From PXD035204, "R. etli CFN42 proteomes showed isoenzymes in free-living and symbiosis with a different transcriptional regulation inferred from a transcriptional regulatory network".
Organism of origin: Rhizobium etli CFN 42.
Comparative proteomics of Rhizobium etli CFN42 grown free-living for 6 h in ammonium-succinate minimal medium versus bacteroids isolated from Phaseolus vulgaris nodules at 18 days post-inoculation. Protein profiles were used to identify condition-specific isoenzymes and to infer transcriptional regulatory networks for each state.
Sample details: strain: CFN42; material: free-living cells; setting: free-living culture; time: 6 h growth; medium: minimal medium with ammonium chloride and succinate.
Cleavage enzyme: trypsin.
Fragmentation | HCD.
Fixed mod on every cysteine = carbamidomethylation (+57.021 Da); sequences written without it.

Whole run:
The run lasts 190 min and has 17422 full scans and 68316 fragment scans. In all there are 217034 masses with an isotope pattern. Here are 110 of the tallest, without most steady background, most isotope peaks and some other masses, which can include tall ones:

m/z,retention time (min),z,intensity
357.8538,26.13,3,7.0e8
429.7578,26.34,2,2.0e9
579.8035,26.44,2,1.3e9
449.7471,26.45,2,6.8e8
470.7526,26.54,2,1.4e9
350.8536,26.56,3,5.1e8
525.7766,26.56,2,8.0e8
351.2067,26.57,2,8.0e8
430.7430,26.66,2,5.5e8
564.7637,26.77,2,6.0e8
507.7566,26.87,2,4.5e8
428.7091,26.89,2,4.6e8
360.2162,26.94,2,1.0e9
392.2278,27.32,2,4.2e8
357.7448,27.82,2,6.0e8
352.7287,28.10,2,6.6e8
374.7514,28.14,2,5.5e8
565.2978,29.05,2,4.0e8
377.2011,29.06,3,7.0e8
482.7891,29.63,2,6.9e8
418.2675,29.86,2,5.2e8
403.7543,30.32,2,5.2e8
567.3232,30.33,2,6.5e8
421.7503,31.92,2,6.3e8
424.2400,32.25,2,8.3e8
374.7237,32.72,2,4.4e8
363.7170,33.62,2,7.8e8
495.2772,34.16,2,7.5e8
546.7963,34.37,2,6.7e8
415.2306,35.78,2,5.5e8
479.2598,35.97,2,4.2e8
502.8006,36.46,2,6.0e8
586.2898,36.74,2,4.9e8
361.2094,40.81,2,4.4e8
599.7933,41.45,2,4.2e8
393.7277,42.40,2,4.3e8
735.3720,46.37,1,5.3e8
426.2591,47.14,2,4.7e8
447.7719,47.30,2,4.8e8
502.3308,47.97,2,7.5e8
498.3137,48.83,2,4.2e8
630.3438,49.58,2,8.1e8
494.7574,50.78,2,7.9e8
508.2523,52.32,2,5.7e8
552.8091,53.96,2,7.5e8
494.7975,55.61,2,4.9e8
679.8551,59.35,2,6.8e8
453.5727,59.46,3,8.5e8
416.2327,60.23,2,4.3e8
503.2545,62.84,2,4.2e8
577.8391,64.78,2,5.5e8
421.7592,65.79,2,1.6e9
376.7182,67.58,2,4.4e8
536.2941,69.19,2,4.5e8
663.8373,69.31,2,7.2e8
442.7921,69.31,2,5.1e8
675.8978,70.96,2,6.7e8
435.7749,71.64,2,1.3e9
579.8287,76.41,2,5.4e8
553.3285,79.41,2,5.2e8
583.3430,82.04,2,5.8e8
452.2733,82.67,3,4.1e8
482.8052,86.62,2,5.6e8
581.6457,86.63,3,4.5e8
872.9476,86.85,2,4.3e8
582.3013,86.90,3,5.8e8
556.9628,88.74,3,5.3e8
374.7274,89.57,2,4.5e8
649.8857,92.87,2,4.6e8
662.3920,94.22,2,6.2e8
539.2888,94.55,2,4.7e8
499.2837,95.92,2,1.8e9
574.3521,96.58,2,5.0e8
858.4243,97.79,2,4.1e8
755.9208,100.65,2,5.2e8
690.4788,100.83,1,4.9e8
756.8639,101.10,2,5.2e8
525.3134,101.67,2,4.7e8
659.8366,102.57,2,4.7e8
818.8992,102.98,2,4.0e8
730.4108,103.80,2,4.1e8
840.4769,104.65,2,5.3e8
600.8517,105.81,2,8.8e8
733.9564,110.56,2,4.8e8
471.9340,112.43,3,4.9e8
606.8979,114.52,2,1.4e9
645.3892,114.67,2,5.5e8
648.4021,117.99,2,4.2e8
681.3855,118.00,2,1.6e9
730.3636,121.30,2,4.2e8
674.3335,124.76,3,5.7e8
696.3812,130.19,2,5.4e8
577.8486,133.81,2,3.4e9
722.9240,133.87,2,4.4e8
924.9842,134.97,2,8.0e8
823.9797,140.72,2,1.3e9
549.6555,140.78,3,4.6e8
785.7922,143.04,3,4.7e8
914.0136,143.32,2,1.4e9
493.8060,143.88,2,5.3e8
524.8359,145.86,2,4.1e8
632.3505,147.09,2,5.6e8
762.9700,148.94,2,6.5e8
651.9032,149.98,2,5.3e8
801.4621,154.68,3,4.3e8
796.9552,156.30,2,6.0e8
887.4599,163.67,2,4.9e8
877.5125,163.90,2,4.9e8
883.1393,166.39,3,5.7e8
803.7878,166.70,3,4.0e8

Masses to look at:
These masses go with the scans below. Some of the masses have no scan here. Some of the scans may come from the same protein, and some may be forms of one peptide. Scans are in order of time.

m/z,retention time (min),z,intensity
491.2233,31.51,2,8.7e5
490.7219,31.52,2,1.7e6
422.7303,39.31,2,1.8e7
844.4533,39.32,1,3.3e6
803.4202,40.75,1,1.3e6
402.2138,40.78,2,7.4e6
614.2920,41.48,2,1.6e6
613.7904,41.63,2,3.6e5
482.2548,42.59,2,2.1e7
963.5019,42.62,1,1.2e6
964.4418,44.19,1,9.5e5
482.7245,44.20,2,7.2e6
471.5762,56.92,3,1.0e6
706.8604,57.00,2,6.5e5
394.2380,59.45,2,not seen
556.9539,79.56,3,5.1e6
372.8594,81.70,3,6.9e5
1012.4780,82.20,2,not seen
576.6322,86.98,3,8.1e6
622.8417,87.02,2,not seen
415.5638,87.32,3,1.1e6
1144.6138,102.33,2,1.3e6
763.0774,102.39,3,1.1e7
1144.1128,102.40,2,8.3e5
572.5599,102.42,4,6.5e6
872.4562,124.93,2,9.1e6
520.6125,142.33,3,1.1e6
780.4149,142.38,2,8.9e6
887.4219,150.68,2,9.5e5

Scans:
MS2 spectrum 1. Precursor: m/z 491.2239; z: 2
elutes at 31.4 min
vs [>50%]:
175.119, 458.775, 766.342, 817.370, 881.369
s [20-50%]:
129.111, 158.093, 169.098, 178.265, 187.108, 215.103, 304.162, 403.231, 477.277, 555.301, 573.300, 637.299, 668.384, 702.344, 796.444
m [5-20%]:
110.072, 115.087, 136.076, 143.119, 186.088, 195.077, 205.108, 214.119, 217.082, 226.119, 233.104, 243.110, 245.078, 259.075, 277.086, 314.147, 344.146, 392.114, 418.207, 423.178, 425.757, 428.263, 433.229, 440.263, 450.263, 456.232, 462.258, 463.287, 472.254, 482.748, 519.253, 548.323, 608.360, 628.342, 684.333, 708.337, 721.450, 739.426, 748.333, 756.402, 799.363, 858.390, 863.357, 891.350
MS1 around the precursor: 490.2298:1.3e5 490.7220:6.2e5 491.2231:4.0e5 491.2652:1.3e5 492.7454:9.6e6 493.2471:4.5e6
Interpreted peaks: y1 at 175.119 | y2 at 304.162 | y3 at 403.231 | y5 at 637.299 | y6 at 766.342 | y7 at 881.369 | b2 at 215.103 | b3 at 344.146 | y1-NH3 at 158.093 | y4-H2O at 472.254 | y5-CH4SO at 573.300 | y6-CH4SO at 702.344 | y6-H2O at 748.333 | y7-CH4SO at 817.370 | y7-H2O at 863.357 | a2 at 187.108 | int(DEM[Oxidation]) at 392.114
Putative peptide: VDEM[Oxidation]SVER picked at isotope +1 - very high
Protein: Oxidoreductase protein (RHE_CH03884, Q2K3F6)

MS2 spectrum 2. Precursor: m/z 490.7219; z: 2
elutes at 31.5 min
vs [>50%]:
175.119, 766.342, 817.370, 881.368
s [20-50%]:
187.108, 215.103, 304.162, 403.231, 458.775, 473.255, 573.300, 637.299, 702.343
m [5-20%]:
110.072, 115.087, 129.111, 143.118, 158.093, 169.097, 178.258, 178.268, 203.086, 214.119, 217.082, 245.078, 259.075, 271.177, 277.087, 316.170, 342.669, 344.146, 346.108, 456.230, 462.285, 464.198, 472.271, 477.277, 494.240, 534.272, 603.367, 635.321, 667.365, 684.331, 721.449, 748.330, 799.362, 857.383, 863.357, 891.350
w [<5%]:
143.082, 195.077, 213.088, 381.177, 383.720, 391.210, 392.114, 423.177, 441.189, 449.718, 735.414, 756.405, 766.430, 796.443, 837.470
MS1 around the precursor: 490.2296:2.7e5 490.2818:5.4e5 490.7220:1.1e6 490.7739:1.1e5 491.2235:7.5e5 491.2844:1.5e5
Interpreted peaks: y1 at 175.119 | y2 at 304.162 | y3 at 403.231 | y5 at 637.299 | y6 at 766.342 | y7 at 881.368 | y7²⁺ at 441.189 | b2 at 215.103 | b3 at 344.146 | y1-NH3 at 158.093 | y5-CH4SO at 573.300 | y6-CH4SO at 702.343 | y6-H2O at 748.330 | y7-CH4SO at 817.370 | y7-H2O at 863.357 | a2 at 187.108 | int(DE-CO) at 217.082 | int(DE) at 245.078 | int(EM[Oxidation]-H2O) at 259.075 | int(EM[Oxidation]) at 277.087 | int(DEM[Oxidation]) at 392.114
Putative peptide: VDEM[Oxidation]SVER - very high
Protein: Oxidoreductase protein (RHE_CH03884, Q2K3F6)

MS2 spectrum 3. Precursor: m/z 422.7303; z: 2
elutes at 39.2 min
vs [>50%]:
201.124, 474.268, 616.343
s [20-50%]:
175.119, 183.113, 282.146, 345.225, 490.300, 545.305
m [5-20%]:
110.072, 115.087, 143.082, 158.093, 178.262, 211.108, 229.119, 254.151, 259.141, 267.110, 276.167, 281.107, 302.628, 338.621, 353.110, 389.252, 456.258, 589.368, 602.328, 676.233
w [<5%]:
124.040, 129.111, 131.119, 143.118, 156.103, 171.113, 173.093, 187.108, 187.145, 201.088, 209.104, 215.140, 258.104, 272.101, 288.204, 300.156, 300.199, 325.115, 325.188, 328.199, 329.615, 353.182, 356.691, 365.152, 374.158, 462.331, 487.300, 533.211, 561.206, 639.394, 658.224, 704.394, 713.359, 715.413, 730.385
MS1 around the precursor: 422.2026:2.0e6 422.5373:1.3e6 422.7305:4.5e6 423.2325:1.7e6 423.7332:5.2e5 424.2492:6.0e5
Interpreted peaks: y1 at 175.119 | y2 at 288.204 | y3 at 345.225 | y4 at 474.268 | y5 at 545.305 | y6 at 616.343 | y7 at 715.413 | b2 at 229.119 | b3 at 300.156 | y1-NH3 at 158.093 | y3-NH3 at 328.199 | y4-H2O at 456.258 | b2-H2O at 211.108 | b3-H2O at 282.146 | b4-H2O at 353.182 | a2 at 201.124 | int(AA-CO) at 115.087 | int(AA) at 143.082 | int(VA-CO) at 143.118 | int(VA) at 171.113 | int(AE-CO) at 173.093 | int(AE) at 201.088
Putative peptide: EVAAEGIR - high or EVAAEGLR - very low
Leucine and isoleucine cannot be told apart here.
Protein: Oxidoreductase protein (RHE_CH03884, Q2K3F6)

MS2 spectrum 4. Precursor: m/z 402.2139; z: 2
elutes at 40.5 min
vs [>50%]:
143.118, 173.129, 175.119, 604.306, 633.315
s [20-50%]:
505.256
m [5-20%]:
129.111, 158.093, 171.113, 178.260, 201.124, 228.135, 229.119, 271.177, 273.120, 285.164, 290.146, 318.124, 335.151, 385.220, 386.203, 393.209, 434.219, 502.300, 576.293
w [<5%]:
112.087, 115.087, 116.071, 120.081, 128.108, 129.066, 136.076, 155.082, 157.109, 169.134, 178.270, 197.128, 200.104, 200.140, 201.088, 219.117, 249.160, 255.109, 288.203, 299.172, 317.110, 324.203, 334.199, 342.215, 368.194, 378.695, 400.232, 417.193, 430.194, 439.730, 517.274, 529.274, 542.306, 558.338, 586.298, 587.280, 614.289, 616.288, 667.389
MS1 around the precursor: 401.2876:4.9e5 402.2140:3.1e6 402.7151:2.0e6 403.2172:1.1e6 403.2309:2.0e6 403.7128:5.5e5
Interpreted peaks: y1 at 175.119 | y2 at 335.151 | y3 at 434.219 | y4 at 505.256 | y5 at 576.293 | y6 at 633.315 | b2 at 171.113 | b3 at 228.135 | b4 at 299.172 | y1-H2O at 157.109 | y1-NH3 at 158.093 | y2-NH3 at 318.124 | y3-NH3 at 417.193 | y6-NH3 at 616.288 | a2 at 143.118 | a3 at 200.140 | a4 at 271.177 | prec-H2O²⁺ at 393.209 | int(GA) at 129.066 | int(GAA) at 200.104 | Imm-R-NH3 at 112.087
Putative peptide: GIGAAVCR - very high
Protein: Oxidoreductase protein (RHE_CH03884, Q2K3F6)

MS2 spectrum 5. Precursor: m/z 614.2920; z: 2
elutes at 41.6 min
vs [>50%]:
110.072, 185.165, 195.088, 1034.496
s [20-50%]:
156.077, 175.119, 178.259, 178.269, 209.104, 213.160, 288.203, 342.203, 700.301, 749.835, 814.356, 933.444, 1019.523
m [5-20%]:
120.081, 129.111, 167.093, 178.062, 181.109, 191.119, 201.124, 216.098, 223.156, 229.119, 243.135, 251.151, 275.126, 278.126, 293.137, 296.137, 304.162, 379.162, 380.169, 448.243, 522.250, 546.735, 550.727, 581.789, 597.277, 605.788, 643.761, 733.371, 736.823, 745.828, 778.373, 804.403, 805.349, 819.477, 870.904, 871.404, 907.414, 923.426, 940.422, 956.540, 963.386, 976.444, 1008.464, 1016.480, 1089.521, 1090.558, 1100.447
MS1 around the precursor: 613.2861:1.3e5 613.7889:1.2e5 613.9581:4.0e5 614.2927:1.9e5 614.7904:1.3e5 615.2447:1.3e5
Interpreted peaks: y1 at 175.119 | y2 at 304.162 | y10 at 1089.521 | b2 at 195.088 | b9 at 923.426 | a2 at 167.093 | a3 at 296.137 | Imm-H at 110.072
Putative peptide: HGESLGNIDER picked at isotope +1 - low
Protein: Phosphoglycerate mutase protein (RHE_CH02353, Q2K7Q3), if the peptide is right

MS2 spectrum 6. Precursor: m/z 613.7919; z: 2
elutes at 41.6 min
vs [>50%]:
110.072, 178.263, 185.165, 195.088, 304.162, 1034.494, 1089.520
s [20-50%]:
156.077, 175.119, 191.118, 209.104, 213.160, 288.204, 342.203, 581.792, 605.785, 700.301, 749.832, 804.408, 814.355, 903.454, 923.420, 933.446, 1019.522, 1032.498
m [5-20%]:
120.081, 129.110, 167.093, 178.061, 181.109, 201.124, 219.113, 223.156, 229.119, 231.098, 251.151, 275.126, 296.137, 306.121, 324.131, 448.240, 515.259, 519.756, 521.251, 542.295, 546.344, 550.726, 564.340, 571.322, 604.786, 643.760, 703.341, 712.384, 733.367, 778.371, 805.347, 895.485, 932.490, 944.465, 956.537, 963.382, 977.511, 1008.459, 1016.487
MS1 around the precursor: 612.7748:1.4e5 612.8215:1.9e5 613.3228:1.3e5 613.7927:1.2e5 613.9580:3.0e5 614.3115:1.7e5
Interpreted peaks: y1 at 175.119 | y2 at 304.162 | y6 at 703.341 | y8 at 903.454 | y9 at 1032.498 | y10 at 1089.520 | b2 at 195.088 | b3 at 324.131 | b9 at 923.420 | b3-H2O at 306.121 | a2 at 167.093 | a3 at 296.137 | prec-H2O²⁺ at 604.786 | Imm-H at 110.072
Putative peptide: HGESLGNIDER - very high
Protein: Phosphoglycerate mutase protein (RHE_CH02353, Q2K7Q3)

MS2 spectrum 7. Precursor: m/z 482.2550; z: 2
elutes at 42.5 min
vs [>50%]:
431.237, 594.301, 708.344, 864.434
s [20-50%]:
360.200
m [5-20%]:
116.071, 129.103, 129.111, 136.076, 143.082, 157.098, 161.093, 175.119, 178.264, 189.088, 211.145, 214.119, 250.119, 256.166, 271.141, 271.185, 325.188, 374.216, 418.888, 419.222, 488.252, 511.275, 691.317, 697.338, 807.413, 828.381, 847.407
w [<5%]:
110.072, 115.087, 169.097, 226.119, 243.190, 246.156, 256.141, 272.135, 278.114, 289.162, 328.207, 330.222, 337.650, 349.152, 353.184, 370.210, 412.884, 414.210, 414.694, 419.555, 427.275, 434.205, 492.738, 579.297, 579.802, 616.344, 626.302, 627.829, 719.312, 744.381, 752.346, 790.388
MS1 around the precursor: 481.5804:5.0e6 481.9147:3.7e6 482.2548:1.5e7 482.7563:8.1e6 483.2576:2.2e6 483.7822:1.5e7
Interpreted peaks: y1 at 175.119 | y2 at 289.162 | y3 at 360.200 | y4 at 431.237 | y5 at 594.301 | y6 at 708.344 | y7 at 807.413 | y8 at 864.434 | b2 at 157.098 | b3 at 256.166 | b4 at 370.210 | y2-NH3 at 272.135 | y4-NH3 at 414.210 | y6-NH3 at 691.317 | y7-NH3 at 790.388 | y8-NH3 at 847.407 | b4-NH3 at 353.184 | a2 at 129.103 | int(AA-CO) at 115.087 | int(AA) at 143.082 | int(VN) at 214.119 | int(NY-CO) at 250.119 | int(GVN) at 271.141 | int(NY) at 278.114 | int(NYA) at 349.152 | int(GVNY) at 434.205 | Imm-Y at 136.076
Putative peptide: VGVNYAANR - very high
Protein: Oxidoreductase protein (RHE_CH03884, Q2K3F6)

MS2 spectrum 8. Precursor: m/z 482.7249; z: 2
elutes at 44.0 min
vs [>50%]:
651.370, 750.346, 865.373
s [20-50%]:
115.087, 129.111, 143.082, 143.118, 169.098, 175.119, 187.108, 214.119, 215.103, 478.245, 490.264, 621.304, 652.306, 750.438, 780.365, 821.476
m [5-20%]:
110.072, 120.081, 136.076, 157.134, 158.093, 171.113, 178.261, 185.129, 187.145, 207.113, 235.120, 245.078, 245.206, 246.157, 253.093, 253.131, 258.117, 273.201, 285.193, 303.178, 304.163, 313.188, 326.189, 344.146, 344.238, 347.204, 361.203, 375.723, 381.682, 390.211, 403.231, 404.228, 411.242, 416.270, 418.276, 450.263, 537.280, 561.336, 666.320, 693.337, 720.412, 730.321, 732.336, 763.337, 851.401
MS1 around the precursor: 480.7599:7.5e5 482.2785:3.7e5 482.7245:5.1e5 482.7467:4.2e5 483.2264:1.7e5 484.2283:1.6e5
Relative to scan 2, the neutral mass is about 15.99 Da lighter. Shared peaks include scan 2's b2, b3, y1, y2 and y3. Shifted by that mass: scan 2's y5 to 621.304, y6 to 750.346, y7 to 865.373.
Interpreted peaks: y1 at 175.119 | y2 at 304.163 | y3 at 403.231 | y4 at 490.264 | y5 at 621.304 | y6 at 750.346 | y7 at 865.373 | b2 at 215.103 | b3 at 344.146 | y1-NH3 at 158.093 | y6-H2O at 732.336 | a2 at 187.108
Putative peptide: VDEMSVER - very high
Protein: Oxidoreductase protein (RHE_CH03884, Q2K3F6)
Looks chimeric with: LAQDFSQR, 2+, precursor 482.75. Ions: b2 at 185.129 | y2 at 303.178 | b3 at 313.188 | y3 at 390.211 | y4 at 537.280 | y5 at 652.306 | y6 at 780.365 | y7 at 851.401

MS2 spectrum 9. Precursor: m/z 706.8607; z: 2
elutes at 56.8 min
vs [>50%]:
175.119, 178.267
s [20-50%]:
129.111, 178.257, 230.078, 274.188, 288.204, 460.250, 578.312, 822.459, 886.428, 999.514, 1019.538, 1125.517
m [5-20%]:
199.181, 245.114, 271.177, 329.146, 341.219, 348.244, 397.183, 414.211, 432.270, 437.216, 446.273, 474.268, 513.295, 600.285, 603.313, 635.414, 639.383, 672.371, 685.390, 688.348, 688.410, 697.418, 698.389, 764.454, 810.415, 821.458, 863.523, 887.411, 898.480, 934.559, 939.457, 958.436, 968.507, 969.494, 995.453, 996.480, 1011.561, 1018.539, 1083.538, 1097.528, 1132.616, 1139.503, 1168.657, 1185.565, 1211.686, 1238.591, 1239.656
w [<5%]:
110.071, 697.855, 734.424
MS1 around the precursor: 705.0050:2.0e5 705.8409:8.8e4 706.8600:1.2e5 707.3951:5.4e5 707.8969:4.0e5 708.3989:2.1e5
Interpreted peaks: y1 at 175.119 | y2 at 288.204 | y4 at 474.268 | y5 at 603.313 | y8 at 886.428 | y9 at 999.514 | y10²⁺ at 578.312 | b4 at 414.211 | b8 at 810.415 | b9 at 939.457 | b10 at 996.480 | b11 at 1125.517 | y2-NH3 at 271.177 | b4-NH3 at 397.183 | a11 at 1097.528 | prec-H2O²⁺ at 697.855
Putative peptide: AADRLPGEEGELR - very high
Protein: Phosphoglycerate mutase protein (RHE_CH02353, Q2K7Q3)

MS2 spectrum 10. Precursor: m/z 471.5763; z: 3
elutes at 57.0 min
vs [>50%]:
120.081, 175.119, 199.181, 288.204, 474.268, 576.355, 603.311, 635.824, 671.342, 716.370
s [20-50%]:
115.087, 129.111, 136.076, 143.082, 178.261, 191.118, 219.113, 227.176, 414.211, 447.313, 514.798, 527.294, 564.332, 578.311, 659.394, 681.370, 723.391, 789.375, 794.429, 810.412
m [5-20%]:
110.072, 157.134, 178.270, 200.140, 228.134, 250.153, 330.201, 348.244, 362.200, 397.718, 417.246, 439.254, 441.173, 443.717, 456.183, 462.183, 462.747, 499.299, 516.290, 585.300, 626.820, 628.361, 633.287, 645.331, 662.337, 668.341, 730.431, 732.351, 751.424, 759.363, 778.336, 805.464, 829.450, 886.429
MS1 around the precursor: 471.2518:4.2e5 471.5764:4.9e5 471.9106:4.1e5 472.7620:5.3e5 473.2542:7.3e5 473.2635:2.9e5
Same neutral mass as scan 9, in a different charge state and at about the same time. The peaks in common include scan 9's b4, b8, y1, y2, y4, y5, y8 and y10²⁺.
Interpreted peaks: y1 at 175.119 | y2 at 288.204 | y3 at 417.246 | y4 at 474.268 | y5 at 603.311 | y6 at 732.351 | y7 at 789.375 | y8 at 886.429 | y8²⁺ at 443.717 | y10²⁺ at 578.311 | y11²⁺ at 635.824 | y12²⁺ at 671.342 | b2 at 143.082 | b4 at 414.211 | b5 at 527.294 | b7 at 681.370 | b8 at 810.412 | y5-H2O at 585.300 | y11-H2O²⁺ at 626.820 | y12-H2O²⁺ at 662.337 | a2 at 115.087 | a5 at 499.299
Putative peptide: AADRLPGEEGELR - very high
Protein: Phosphoglycerate mutase protein (RHE_CH02353, Q2K7Q3)
Looks chimeric with: IIAEGLNGR, 2+, precursor 471.77. Ions: b2 at 227.176 | y5 at 516.290 | y6 at 645.331 | y7 at 716.370 | y8 at 829.450

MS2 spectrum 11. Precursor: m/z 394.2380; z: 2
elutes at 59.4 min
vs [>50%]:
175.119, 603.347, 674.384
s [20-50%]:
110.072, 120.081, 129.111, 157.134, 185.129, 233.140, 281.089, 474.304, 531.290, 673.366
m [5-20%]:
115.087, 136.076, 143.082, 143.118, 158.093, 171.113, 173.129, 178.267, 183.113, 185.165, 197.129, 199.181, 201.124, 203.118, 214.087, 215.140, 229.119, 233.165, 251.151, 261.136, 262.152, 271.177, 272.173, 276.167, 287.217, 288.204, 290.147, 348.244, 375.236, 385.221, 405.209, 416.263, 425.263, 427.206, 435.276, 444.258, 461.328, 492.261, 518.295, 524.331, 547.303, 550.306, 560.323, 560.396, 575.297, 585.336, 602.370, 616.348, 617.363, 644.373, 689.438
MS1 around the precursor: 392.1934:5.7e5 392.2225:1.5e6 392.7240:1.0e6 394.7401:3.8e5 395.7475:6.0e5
Interpreted peaks: y1 at 175.119 | y2 at 288.204 | y3 at 375.236 | y4 at 474.304 | y5 at 603.347 | y6 at 674.384 | b2 at 185.129 | y1-NH3 at 158.093 | y2-NH3 at 271.177 | y5-H2O at 585.336 | a2 at 157.134
Putative peptide: IAEVSLR - very high
Protein: Probable amino acid ABC transporter, permease protein (RHE_PB00158, Q2K285)

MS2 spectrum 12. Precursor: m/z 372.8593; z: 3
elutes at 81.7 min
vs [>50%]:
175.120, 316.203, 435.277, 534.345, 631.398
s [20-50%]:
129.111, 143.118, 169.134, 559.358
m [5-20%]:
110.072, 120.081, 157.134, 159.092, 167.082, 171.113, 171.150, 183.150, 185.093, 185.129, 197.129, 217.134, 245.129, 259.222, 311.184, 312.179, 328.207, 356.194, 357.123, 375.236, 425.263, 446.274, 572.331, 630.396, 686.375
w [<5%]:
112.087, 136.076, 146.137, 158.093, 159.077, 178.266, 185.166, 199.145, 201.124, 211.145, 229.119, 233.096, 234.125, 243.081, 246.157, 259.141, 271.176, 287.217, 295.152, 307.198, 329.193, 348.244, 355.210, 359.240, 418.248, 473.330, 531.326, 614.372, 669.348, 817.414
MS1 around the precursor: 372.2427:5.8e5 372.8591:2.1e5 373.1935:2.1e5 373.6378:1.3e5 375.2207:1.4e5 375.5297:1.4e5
Interpreted peaks: y1 at 175.120 | y2 at 312.179 | y3 at 425.263 | y4 at 572.331 | y5 at 686.375 | y6 at 817.414 | b2 at 171.113 | y1-NH3 at 158.093 | y2-NH3 at 295.152 | y5-NH3 at 669.348 | a2 at 143.118 | Imm-H at 110.072 | Imm-R-NH3 at 112.087 | Imm-F at 120.081
Putative peptide: AVEMNFLHR - very high
Protein: Phosphoglycerate mutase protein (RHE_CH02353, Q2K7Q3)

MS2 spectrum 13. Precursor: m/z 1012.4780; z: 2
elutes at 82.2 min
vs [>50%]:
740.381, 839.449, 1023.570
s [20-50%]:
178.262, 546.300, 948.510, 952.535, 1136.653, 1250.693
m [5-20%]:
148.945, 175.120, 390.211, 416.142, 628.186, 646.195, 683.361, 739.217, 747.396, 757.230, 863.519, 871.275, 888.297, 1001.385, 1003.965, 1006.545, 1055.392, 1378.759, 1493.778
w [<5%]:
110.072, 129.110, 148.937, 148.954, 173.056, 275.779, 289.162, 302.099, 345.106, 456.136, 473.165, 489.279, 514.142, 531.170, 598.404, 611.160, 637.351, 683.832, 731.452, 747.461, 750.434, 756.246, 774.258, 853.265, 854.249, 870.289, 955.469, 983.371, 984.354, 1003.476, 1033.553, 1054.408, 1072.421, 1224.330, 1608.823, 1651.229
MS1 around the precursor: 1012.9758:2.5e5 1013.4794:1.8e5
Interpreted peaks: y1 at 175.120 | y2 at 289.162 | y3 at 390.211 | y4 at 489.279 | y5 at 546.300 | y6 at 683.361 | y7 at 740.381 | y8 at 839.449 | y9 at 952.535 | y10 at 1023.570 | y11 at 1136.653 | y12 at 1250.693 | y13 at 1378.759 | y14 at 1493.778 | y14²⁺ at 747.396 | y15 at 1608.823 | b2 at 173.056 | b3 at 302.099 | b4 at 416.142 | b5 at 531.170 | b6 at 646.195 | b7 at 774.258 | b8 at 888.297 | b9 at 1001.385 | b10 at 1072.421 | y10-NH3 at 1006.545 | b5-NH3 at 514.142 | b6-H2O at 628.186 | b7-H2O at 756.246 | b7-NH3 at 757.230 | b8-H2O at 870.289 | b8-NH3 at 871.275 | b9-H2O at 983.371 | b9-NH3 at 984.354 | b10-H2O at 1054.408 | b10-NH3 at 1055.392 | prec-H2O²⁺ at 1003.476 | prec-NH3²⁺ at 1003.965 | int(NDD) at 345.106 | int(NDDQ) at 473.165 | Imm-H at 110.072
Putative peptide: DGENDDQNIAIVGHGVTNR - very high
Protein: Phosphoglycerate mutase protein (RHE_CH02353, Q2K7Q3)

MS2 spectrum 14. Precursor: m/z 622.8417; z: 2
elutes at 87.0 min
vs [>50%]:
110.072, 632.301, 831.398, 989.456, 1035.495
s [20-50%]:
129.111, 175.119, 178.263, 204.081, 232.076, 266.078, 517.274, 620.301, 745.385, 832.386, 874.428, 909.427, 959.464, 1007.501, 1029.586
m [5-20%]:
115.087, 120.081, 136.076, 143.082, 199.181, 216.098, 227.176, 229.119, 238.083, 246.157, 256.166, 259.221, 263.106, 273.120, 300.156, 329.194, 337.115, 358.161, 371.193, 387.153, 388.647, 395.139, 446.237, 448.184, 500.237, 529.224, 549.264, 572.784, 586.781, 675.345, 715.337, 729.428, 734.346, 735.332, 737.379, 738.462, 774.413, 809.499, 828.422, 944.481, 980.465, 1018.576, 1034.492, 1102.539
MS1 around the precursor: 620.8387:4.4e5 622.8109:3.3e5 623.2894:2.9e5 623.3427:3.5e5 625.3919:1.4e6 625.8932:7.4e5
Interpreted peaks: y1 at 175.119 | y6 at 738.462 | y7 at 809.499 | y9 at 1029.586 | b2 at 216.098 | b3 at 273.120 | Imm-H at 110.072 | Imm-Y at 136.076
Putative peptide: SQGYASILLHR - high
Protein: Phosphoglycerate mutase protein (RHE_CH02353, Q2K7Q3)
Looks chimeric with: AALDEIDAAEAR, 2+, precursor 622.81. Ions: b2 at 143.082 | y2 at 246.157 | b3 at 256.166 | b4 at 371.193 | y4 at 446.237 | b5 at 500.237 | y5 at 517.274 | y6 at 632.301 | y7 at 745.385 | y8 at 874.428 | y9 at 989.456 | y10 at 1102.539

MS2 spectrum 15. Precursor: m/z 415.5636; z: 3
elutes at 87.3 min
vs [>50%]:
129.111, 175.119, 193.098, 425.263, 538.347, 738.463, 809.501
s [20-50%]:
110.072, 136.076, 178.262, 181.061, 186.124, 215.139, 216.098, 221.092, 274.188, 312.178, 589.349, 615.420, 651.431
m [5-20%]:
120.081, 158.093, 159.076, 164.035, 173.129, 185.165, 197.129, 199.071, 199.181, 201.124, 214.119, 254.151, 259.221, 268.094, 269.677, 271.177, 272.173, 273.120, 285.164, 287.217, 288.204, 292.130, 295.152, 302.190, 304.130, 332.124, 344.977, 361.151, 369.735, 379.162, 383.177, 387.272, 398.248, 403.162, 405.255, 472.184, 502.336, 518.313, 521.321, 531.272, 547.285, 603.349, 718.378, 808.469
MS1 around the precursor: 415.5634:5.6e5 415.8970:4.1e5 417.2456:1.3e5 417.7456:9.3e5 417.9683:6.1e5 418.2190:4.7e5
The same neutral mass as scan 14, at another charge and at about the same time. Recurring here: that scan's b2, b3, y1, y6 and y7.
Interpreted peaks: y1 at 175.119 | y2 at 312.178 | y3 at 425.263 | y4 at 538.347 | y4²⁺ at 269.677 | y5 at 651.431 | y6 at 738.463 | y6²⁺ at 369.735 | y7 at 809.501 | y7²⁺ at 405.255 | b2 at 216.098 | b3 at 273.120 | y1-NH3 at 158.093 | y2-NH3 at 295.152 | y4-NH3 at 521.321 | b2-NH3 at 199.071 | int(AS) at 159.076 | int(SI-CO) at 173.129 | int(GY-CO) at 193.098 | int(SI) at 201.124 | int(GY) at 221.092 | int(GYA) at 292.130 | int(GYAS) at 379.162 | Imm-H at 110.072 | Imm-Y at 136.076
Putative peptide: SQGYASILLHR - very high
Protein: Phosphoglycerate mutase protein (RHE_CH02353, Q2K7Q3)

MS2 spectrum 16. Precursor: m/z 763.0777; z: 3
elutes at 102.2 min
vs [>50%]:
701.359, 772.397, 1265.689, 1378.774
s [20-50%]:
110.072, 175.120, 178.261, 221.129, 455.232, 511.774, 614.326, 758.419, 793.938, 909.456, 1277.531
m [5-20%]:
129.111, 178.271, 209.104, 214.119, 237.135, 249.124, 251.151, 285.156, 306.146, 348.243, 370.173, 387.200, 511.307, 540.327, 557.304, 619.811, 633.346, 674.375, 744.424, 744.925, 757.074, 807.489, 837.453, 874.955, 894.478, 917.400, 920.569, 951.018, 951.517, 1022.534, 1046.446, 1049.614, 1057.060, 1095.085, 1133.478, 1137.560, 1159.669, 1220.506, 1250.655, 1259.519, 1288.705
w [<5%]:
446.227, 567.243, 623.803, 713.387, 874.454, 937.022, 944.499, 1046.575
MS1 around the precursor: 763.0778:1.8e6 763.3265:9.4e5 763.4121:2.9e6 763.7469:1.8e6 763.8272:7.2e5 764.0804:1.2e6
Interpreted peaks: y1 at 175.120 | y3 at 387.200 | y5 at 557.304 | y6 at 614.326 | y7 at 701.359 | y8 at 772.397 | y9 at 909.456 | y9²⁺ at 455.232 | y10 at 1022.534 | y10²⁺ at 511.774 | y11 at 1137.560 | y12²⁺ at 619.811 | y17²⁺ at 874.454 | b2 at 214.119 | b3 at 285.156 | b5 at 540.327 | b8 at 807.489 | b9 at 920.569 | b10 at 1049.614 | b12 at 1265.689 | b12²⁺ at 633.346 | b13 at 1378.774 | b14²⁺ at 758.419 | b15²⁺ at 793.938 | b16²⁺ at 837.453 | b18²⁺ at 894.478 | b19²⁺ at 951.018 | b21²⁺ at 1057.060 | y3-NH3 at 370.173 | y9-H2O²⁺ at 446.227 | prec-H2O³⁺ at 757.074 | int(HA) at 209.104 | int(LH) at 251.151 | Imm-H at 110.072 | y17²⁺ 13C at 874.955 | b19²⁺ 13C at 951.517
Putative peptide: VNAVRPGIIETDLHASGGLPDR - very high
Protein: Oxidoreductase protein (RHE_CH03884, Q2K3F6)

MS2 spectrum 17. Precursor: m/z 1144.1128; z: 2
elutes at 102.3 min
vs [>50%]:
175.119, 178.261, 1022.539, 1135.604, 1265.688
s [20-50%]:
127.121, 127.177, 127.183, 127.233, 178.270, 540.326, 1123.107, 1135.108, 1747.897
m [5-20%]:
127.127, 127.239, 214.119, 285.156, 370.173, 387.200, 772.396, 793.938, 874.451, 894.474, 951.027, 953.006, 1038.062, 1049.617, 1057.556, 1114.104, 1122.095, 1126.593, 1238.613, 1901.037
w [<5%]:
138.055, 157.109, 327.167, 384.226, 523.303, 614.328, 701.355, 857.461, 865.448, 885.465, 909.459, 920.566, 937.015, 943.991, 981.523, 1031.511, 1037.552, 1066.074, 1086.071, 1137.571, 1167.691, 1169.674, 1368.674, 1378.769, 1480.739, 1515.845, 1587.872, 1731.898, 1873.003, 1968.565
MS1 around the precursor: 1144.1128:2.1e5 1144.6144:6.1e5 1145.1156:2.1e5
The same neutral mass as scan 16, at another charge and at about the same time. Shared peaks include scan 16's y3, y6, y7, y8, y9, y10, y11 and y17²⁺.
Interpreted peaks: y1 at 175.119 | y3 at 387.200 | y6 at 614.328 | y7 at 701.355 | y8 at 772.396 | y9 at 909.459 | y10 at 1022.539 | y11 at 1137.571 | y12 at 1238.613 | y14 at 1480.739 | y17 at 1747.897 | y17²⁺ at 874.451 | y20²⁺ at 1037.552 | b2 at 214.119 | b3 at 285.156 | b4 at 384.226 | b5 at 540.326 | b9 at 920.566 | b10 at 1049.617 | b12 at 1265.688 | b13 at 1378.769 | b14 at 1515.845 | b15²⁺ at 793.938 | b18²⁺ at 894.474 | b19 at 1901.037 | b19²⁺ at 951.027 | y1-H2O at 157.109 | y3-NH3 at 370.173 | y17-H2O²⁺ at 865.448 | y18-NH3²⁺ at 943.991 | y21-NH3²⁺ at 1086.071 | b5-NH3 at 523.303 | b17-NH3²⁺ at 857.461 | b18-H2O²⁺ at 885.465 | prec-H2O²⁺ at 1135.108 | prec-NH3²⁺ at 1135.604 | y20²⁺ 13C at 1038.062
Putative peptide: VNAVRPGIIETDLHASGGLPDR - very high
Protein: Oxidoreductase protein (RHE_CH03884, Q2K3F6)

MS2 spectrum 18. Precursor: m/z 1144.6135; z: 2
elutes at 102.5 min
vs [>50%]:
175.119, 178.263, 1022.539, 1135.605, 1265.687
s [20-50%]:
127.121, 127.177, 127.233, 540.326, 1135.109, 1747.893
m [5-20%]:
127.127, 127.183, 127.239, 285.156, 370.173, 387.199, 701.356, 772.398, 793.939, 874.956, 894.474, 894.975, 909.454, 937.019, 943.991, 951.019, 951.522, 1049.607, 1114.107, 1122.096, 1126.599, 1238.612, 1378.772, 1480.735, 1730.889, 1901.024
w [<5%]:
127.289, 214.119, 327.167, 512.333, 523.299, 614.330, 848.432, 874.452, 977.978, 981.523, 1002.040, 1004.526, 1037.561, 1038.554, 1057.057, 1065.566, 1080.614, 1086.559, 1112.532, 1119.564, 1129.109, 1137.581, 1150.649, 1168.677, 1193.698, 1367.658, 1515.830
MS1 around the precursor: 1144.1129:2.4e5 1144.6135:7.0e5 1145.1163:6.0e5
Interpreted peaks: y1 at 175.119 | y3 at 387.199 | y6 at 614.330 | y7 at 701.356 | y8 at 772.398 | y9 at 909.454 | y10 at 1022.539 | y12 at 1238.612 | y13 at 1367.658 | y14 at 1480.735 | y17 at 1747.893 | y17²⁺ at 874.452 | y19²⁺ at 1002.040 | y20²⁺ at 1037.561 | b2 at 214.119 | b3 at 285.156 | b5 at 540.326 | b10 at 1049.607 | b11 at 1150.649 | b12 at 1265.687 | b13 at 1378.772 | b14 at 1515.830 | b15²⁺ at 793.939 | b18²⁺ at 894.474 | b19 at 1901.024 | b19²⁺ at 951.019 | b21²⁺ at 1057.057 | y3-NH3 at 370.173 | y10-H2O at 1004.526 | y11-H2O at 1119.564 | y18-NH3²⁺ at 943.991 | b5-NH3 at 523.299 | a5 at 512.333 | prec-H2O²⁺ at 1135.109 | prec-NH3²⁺ at 1135.605 | y17²⁺ 13C at 874.956 | b18²⁺ 13C at 894.975 | b19²⁺ 13C at 951.522
Putative peptide: VNAVRPGIIETDLHASGGLPDR picked at isotope +1 - very high
Protein: Oxidoreductase protein (RHE_CH03884, Q2K3F6)

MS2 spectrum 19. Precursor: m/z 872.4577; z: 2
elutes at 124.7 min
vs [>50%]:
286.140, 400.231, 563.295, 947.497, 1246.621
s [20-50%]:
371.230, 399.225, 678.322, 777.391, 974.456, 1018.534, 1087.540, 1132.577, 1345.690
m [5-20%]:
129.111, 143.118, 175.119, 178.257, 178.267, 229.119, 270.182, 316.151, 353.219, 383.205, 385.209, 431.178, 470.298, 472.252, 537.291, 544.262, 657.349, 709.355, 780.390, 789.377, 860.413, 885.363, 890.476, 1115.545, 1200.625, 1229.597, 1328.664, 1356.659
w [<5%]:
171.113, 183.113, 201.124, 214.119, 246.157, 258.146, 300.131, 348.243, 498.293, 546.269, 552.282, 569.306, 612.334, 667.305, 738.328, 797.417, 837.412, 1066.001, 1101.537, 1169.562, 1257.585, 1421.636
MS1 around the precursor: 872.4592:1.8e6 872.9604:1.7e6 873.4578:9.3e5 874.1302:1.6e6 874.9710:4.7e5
Interpreted peaks: y1 at 175.119 | y3 at 400.231 | y4 at 563.295 | y5 at 678.322 | y6 at 777.391 | y7 at 890.476 | y8 at 947.497 | y9 at 1018.534 | y10 at 1132.577 | y11 at 1246.621 | y12 at 1345.690 | b2 at 229.119 | b3 at 286.140 | b4 at 399.225 | b5 at 498.293 | b6 at 612.334 | b8 at 797.417 | y3-NH3 at 383.205 | y4-NH3 at 546.269 | y10-NH3 at 1115.545 | y11-NH3 at 1229.597 | y12-NH3 at 1328.664 | b7-NH3 at 709.355 | b8-NH3 at 780.390 | b9-NH3 at 837.412 | a2 at 201.124 | a3 at 258.146 | a4 at 371.230 | a5 at 470.298 | int(GL-CO) at 143.118 | int(GL) at 171.113 | int(VN) at 214.119 | int(GLV) at 270.182 | int(NNA) at 300.131 | int(DGLV) at 385.209
Putative peptide: LDGLVNNAGIVDYPQR - very high
Protein: Oxidoreductase protein (RHE_CH03884, Q2K3F6)

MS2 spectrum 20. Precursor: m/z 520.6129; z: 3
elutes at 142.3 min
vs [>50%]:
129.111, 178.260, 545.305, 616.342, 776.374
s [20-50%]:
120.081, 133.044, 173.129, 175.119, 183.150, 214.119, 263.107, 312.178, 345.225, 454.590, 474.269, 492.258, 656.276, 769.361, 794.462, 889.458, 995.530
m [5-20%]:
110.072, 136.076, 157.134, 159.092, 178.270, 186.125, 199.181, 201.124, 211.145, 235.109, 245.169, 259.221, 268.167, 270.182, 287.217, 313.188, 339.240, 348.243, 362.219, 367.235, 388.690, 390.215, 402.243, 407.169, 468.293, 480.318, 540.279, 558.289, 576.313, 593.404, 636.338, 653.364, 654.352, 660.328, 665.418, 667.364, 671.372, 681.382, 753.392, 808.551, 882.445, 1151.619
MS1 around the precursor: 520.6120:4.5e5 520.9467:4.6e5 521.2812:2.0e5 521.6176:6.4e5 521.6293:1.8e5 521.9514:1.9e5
Interpreted peaks: y1 at 175.119 | y3 at 345.225 | y4 at 474.269 | y5 at 545.305 | y6 at 616.342 | y7 at 776.374 | y7²⁺ at 388.690 | y8 at 889.458 | b2 at 214.119 | b3 at 313.188 | b6 at 558.289 | b7 at 671.372 | b6-H2O at 540.279 | b7-H2O at 653.364 | b7-NH3 at 654.352 | a2 at 186.125 | Imm-C(cam) at 133.044
Putative peptide: VNVTGSILCAAEAVR - very high
Protein: Oxidoreductase protein (RHE_CH03884, Q2K3F6)

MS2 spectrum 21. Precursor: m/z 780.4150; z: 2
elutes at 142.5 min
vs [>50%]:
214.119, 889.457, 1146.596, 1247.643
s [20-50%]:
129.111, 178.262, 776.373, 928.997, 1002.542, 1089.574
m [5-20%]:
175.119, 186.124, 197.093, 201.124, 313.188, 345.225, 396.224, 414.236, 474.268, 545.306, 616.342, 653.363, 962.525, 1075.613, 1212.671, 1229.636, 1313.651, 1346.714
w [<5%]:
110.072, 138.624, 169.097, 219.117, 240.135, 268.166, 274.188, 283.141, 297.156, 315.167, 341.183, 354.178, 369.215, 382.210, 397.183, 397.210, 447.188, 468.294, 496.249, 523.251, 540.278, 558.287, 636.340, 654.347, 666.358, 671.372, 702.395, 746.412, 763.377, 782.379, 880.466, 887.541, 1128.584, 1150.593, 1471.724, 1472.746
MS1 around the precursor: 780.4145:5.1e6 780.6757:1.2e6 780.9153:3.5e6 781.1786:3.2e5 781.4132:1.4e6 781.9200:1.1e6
The same neutral mass as scan 20, in a different charge state and at about the same time. Recurring here: scan 20's b7, y1, y3, y4, y5, y6, y7 and y8.
Interpreted peaks: y1 at 175.119 | y2 at 274.188 | y3 at 345.225 | y4 at 474.268 | y5 at 545.306 | y6 at 616.342 | y7 at 776.373 | y8 at 889.457 | y9 at 1002.542 | y10 at 1089.574 | y11 at 1146.596 | y12 at 1247.643 | y13 at 1346.714 | b2 at 214.119 | b3 at 313.188 | b4 at 414.236 | b6 at 558.287 | b7 at 671.372 | y11-H2O at 1128.584 | y12-H2O at 1229.636 | b2-NH3 at 197.093 | b4-H2O at 396.224 | b4-NH3 at 397.210 | b6-H2O at 540.278 | b7-H2O at 653.363 | b7-NH3 at 654.347 | a2 at 186.124 | int(VT) at 201.124 | int(NVT-H2O) at 297.156 | int(NVT) at 315.167
Putative peptide: VNVTGSILCAAEAVR - very high
Protein: Oxidoreductase protein (RHE_CH03884, Q2K3F6)

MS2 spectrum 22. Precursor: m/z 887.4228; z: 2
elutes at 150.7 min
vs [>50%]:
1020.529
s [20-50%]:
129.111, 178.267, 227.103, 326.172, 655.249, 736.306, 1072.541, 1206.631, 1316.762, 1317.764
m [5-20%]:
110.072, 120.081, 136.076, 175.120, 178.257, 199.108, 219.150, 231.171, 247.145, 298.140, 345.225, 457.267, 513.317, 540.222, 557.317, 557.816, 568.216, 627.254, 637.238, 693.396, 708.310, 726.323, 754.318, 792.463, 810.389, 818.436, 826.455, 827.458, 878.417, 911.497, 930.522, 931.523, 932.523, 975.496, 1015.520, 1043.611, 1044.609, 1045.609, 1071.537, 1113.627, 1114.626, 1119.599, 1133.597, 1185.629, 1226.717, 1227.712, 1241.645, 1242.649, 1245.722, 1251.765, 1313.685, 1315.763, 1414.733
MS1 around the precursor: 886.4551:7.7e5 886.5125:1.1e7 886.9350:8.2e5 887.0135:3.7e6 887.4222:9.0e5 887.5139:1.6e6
Interpreted peaks: y1 at 175.120 | y6 at 810.389 | y8 at 1020.529 | y9 at 1119.599 | y10 at 1206.631 | b5 at 568.216 | b6 at 655.249 | b7 at 754.318 | b6-H2O at 637.238 | b7-H2O at 736.306 | a5 at 540.222 | a6 at 627.254 | a7 at 726.323 | prec-H2O²⁺ at 878.417 | Imm-H at 110.072 | Imm-F at 120.081 | Imm-Y at 136.076
Putative peptide: [Gln->pyro-Glu]-QFGDHSVPLTQWGYR - high
Protein: Phosphoglycerate mutase protein (RHE_CH02353, Q2K7Q3)

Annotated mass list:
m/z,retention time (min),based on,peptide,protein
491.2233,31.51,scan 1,VDEM[Oxidation]SVER picked at isotope +1,Oxidoreductase protein (Q2K3F6)
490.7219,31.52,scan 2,VDEM[Oxidation]SVER,Oxidoreductase protein (Q2K3F6)
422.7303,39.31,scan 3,EVAAEGIR,Oxidoreductase protein (Q2K3F6)
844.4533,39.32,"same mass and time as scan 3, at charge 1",EVAAEGIR,Oxidoreductase protein (Q2K3F6)
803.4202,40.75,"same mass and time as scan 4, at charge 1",GIGAAVCR,Oxidoreductase protein (Q2K3F6)
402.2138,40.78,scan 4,GIGAAVCR,Oxidoreductase protein (Q2K3F6)
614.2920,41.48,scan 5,HGESLGNIDER picked at isotope +1 (only a guess),"Phosphoglycerate mutase protein (Q2K7Q3), if the peptide is right"
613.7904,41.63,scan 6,HGESLGNIDER,Phosphoglycerate mutase protein (Q2K7Q3)
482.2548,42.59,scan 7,VGVNYAANR,Oxidoreductase protein (Q2K3F6)
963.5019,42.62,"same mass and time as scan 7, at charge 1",VGVNYAANR,Oxidoreductase protein (Q2K3F6)
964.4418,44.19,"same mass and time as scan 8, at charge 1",VDEMSVER,Oxidoreductase protein (Q2K3F6)
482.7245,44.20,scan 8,VDEMSVER,Oxidoreductase protein (Q2K3F6)
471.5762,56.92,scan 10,AADRLPGEEGELR,Phosphoglycerate mutase protein (Q2K7Q3)
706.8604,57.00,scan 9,AADRLPGEEGELR,Phosphoglycerate mutase protein (Q2K7Q3)
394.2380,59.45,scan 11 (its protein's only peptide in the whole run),IAEVSLR,"Probable amino acid ABC transporter, permease protein (Q2K285) (rests on one peptide)"
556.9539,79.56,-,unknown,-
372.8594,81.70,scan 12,AVEMNFLHR,Phosphoglycerate mutase protein (Q2K7Q3)
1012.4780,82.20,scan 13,DGENDDQNIAIVGHGVTNR,Phosphoglycerate mutase protein (Q2K7Q3)
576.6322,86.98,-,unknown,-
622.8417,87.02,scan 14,SQGYASILLHR,Phosphoglycerate mutase protein (Q2K7Q3)
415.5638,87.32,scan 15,SQGYASILLHR,Phosphoglycerate mutase protein (Q2K7Q3)
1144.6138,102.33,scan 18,VNAVRPGIIETDLHASGGLPDR picked at isotope +1,Oxidoreductase protein (Q2K3F6)
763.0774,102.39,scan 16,VNAVRPGIIETDLHASGGLPDR,Oxidoreductase protein (Q2K3F6)
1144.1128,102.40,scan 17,VNAVRPGIIETDLHASGGLPDR,Oxidoreductase protein (Q2K3F6)
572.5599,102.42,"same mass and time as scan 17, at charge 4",VNAVRPGIIETDLHASGGLPDR,Oxidoreductase protein (Q2K3F6)
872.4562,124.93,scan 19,LDGLVNNAGIVDYPQR,Oxidoreductase protein (Q2K3F6)
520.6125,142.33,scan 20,VNVTGSILCAAEAVR,Oxidoreductase protein (Q2K3F6)
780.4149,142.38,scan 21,VNVTGSILCAAEAVR,Oxidoreductase protein (Q2K3F6)
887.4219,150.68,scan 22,[Gln->pyro-Glu]-QFGDHSVPLTQWGYR,Phosphoglycerate mutase protein (Q2K7Q3)

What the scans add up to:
- Scans 1, 2, 3, 4, 7, 8, 16, 17, 18, 19, 20 and 21: 7 peptides of Oxidoreductase protein (RHE_CH03884, Q2K3F6). These scans cover residues 15-22, 31-39, 83-106, 113-127 and 176-205 of its 250 residues.
- Scans 6, 9, 10, 12, 13, 14, 15 and 22: 6 peptides of Phosphoglycerate mutase protein (RHE_CH02353, Q2K7Q3). These scans cover residues 8-18, 22-36, 160-187 and 211-234 of its 249 residues. Scan 5 may belong here too.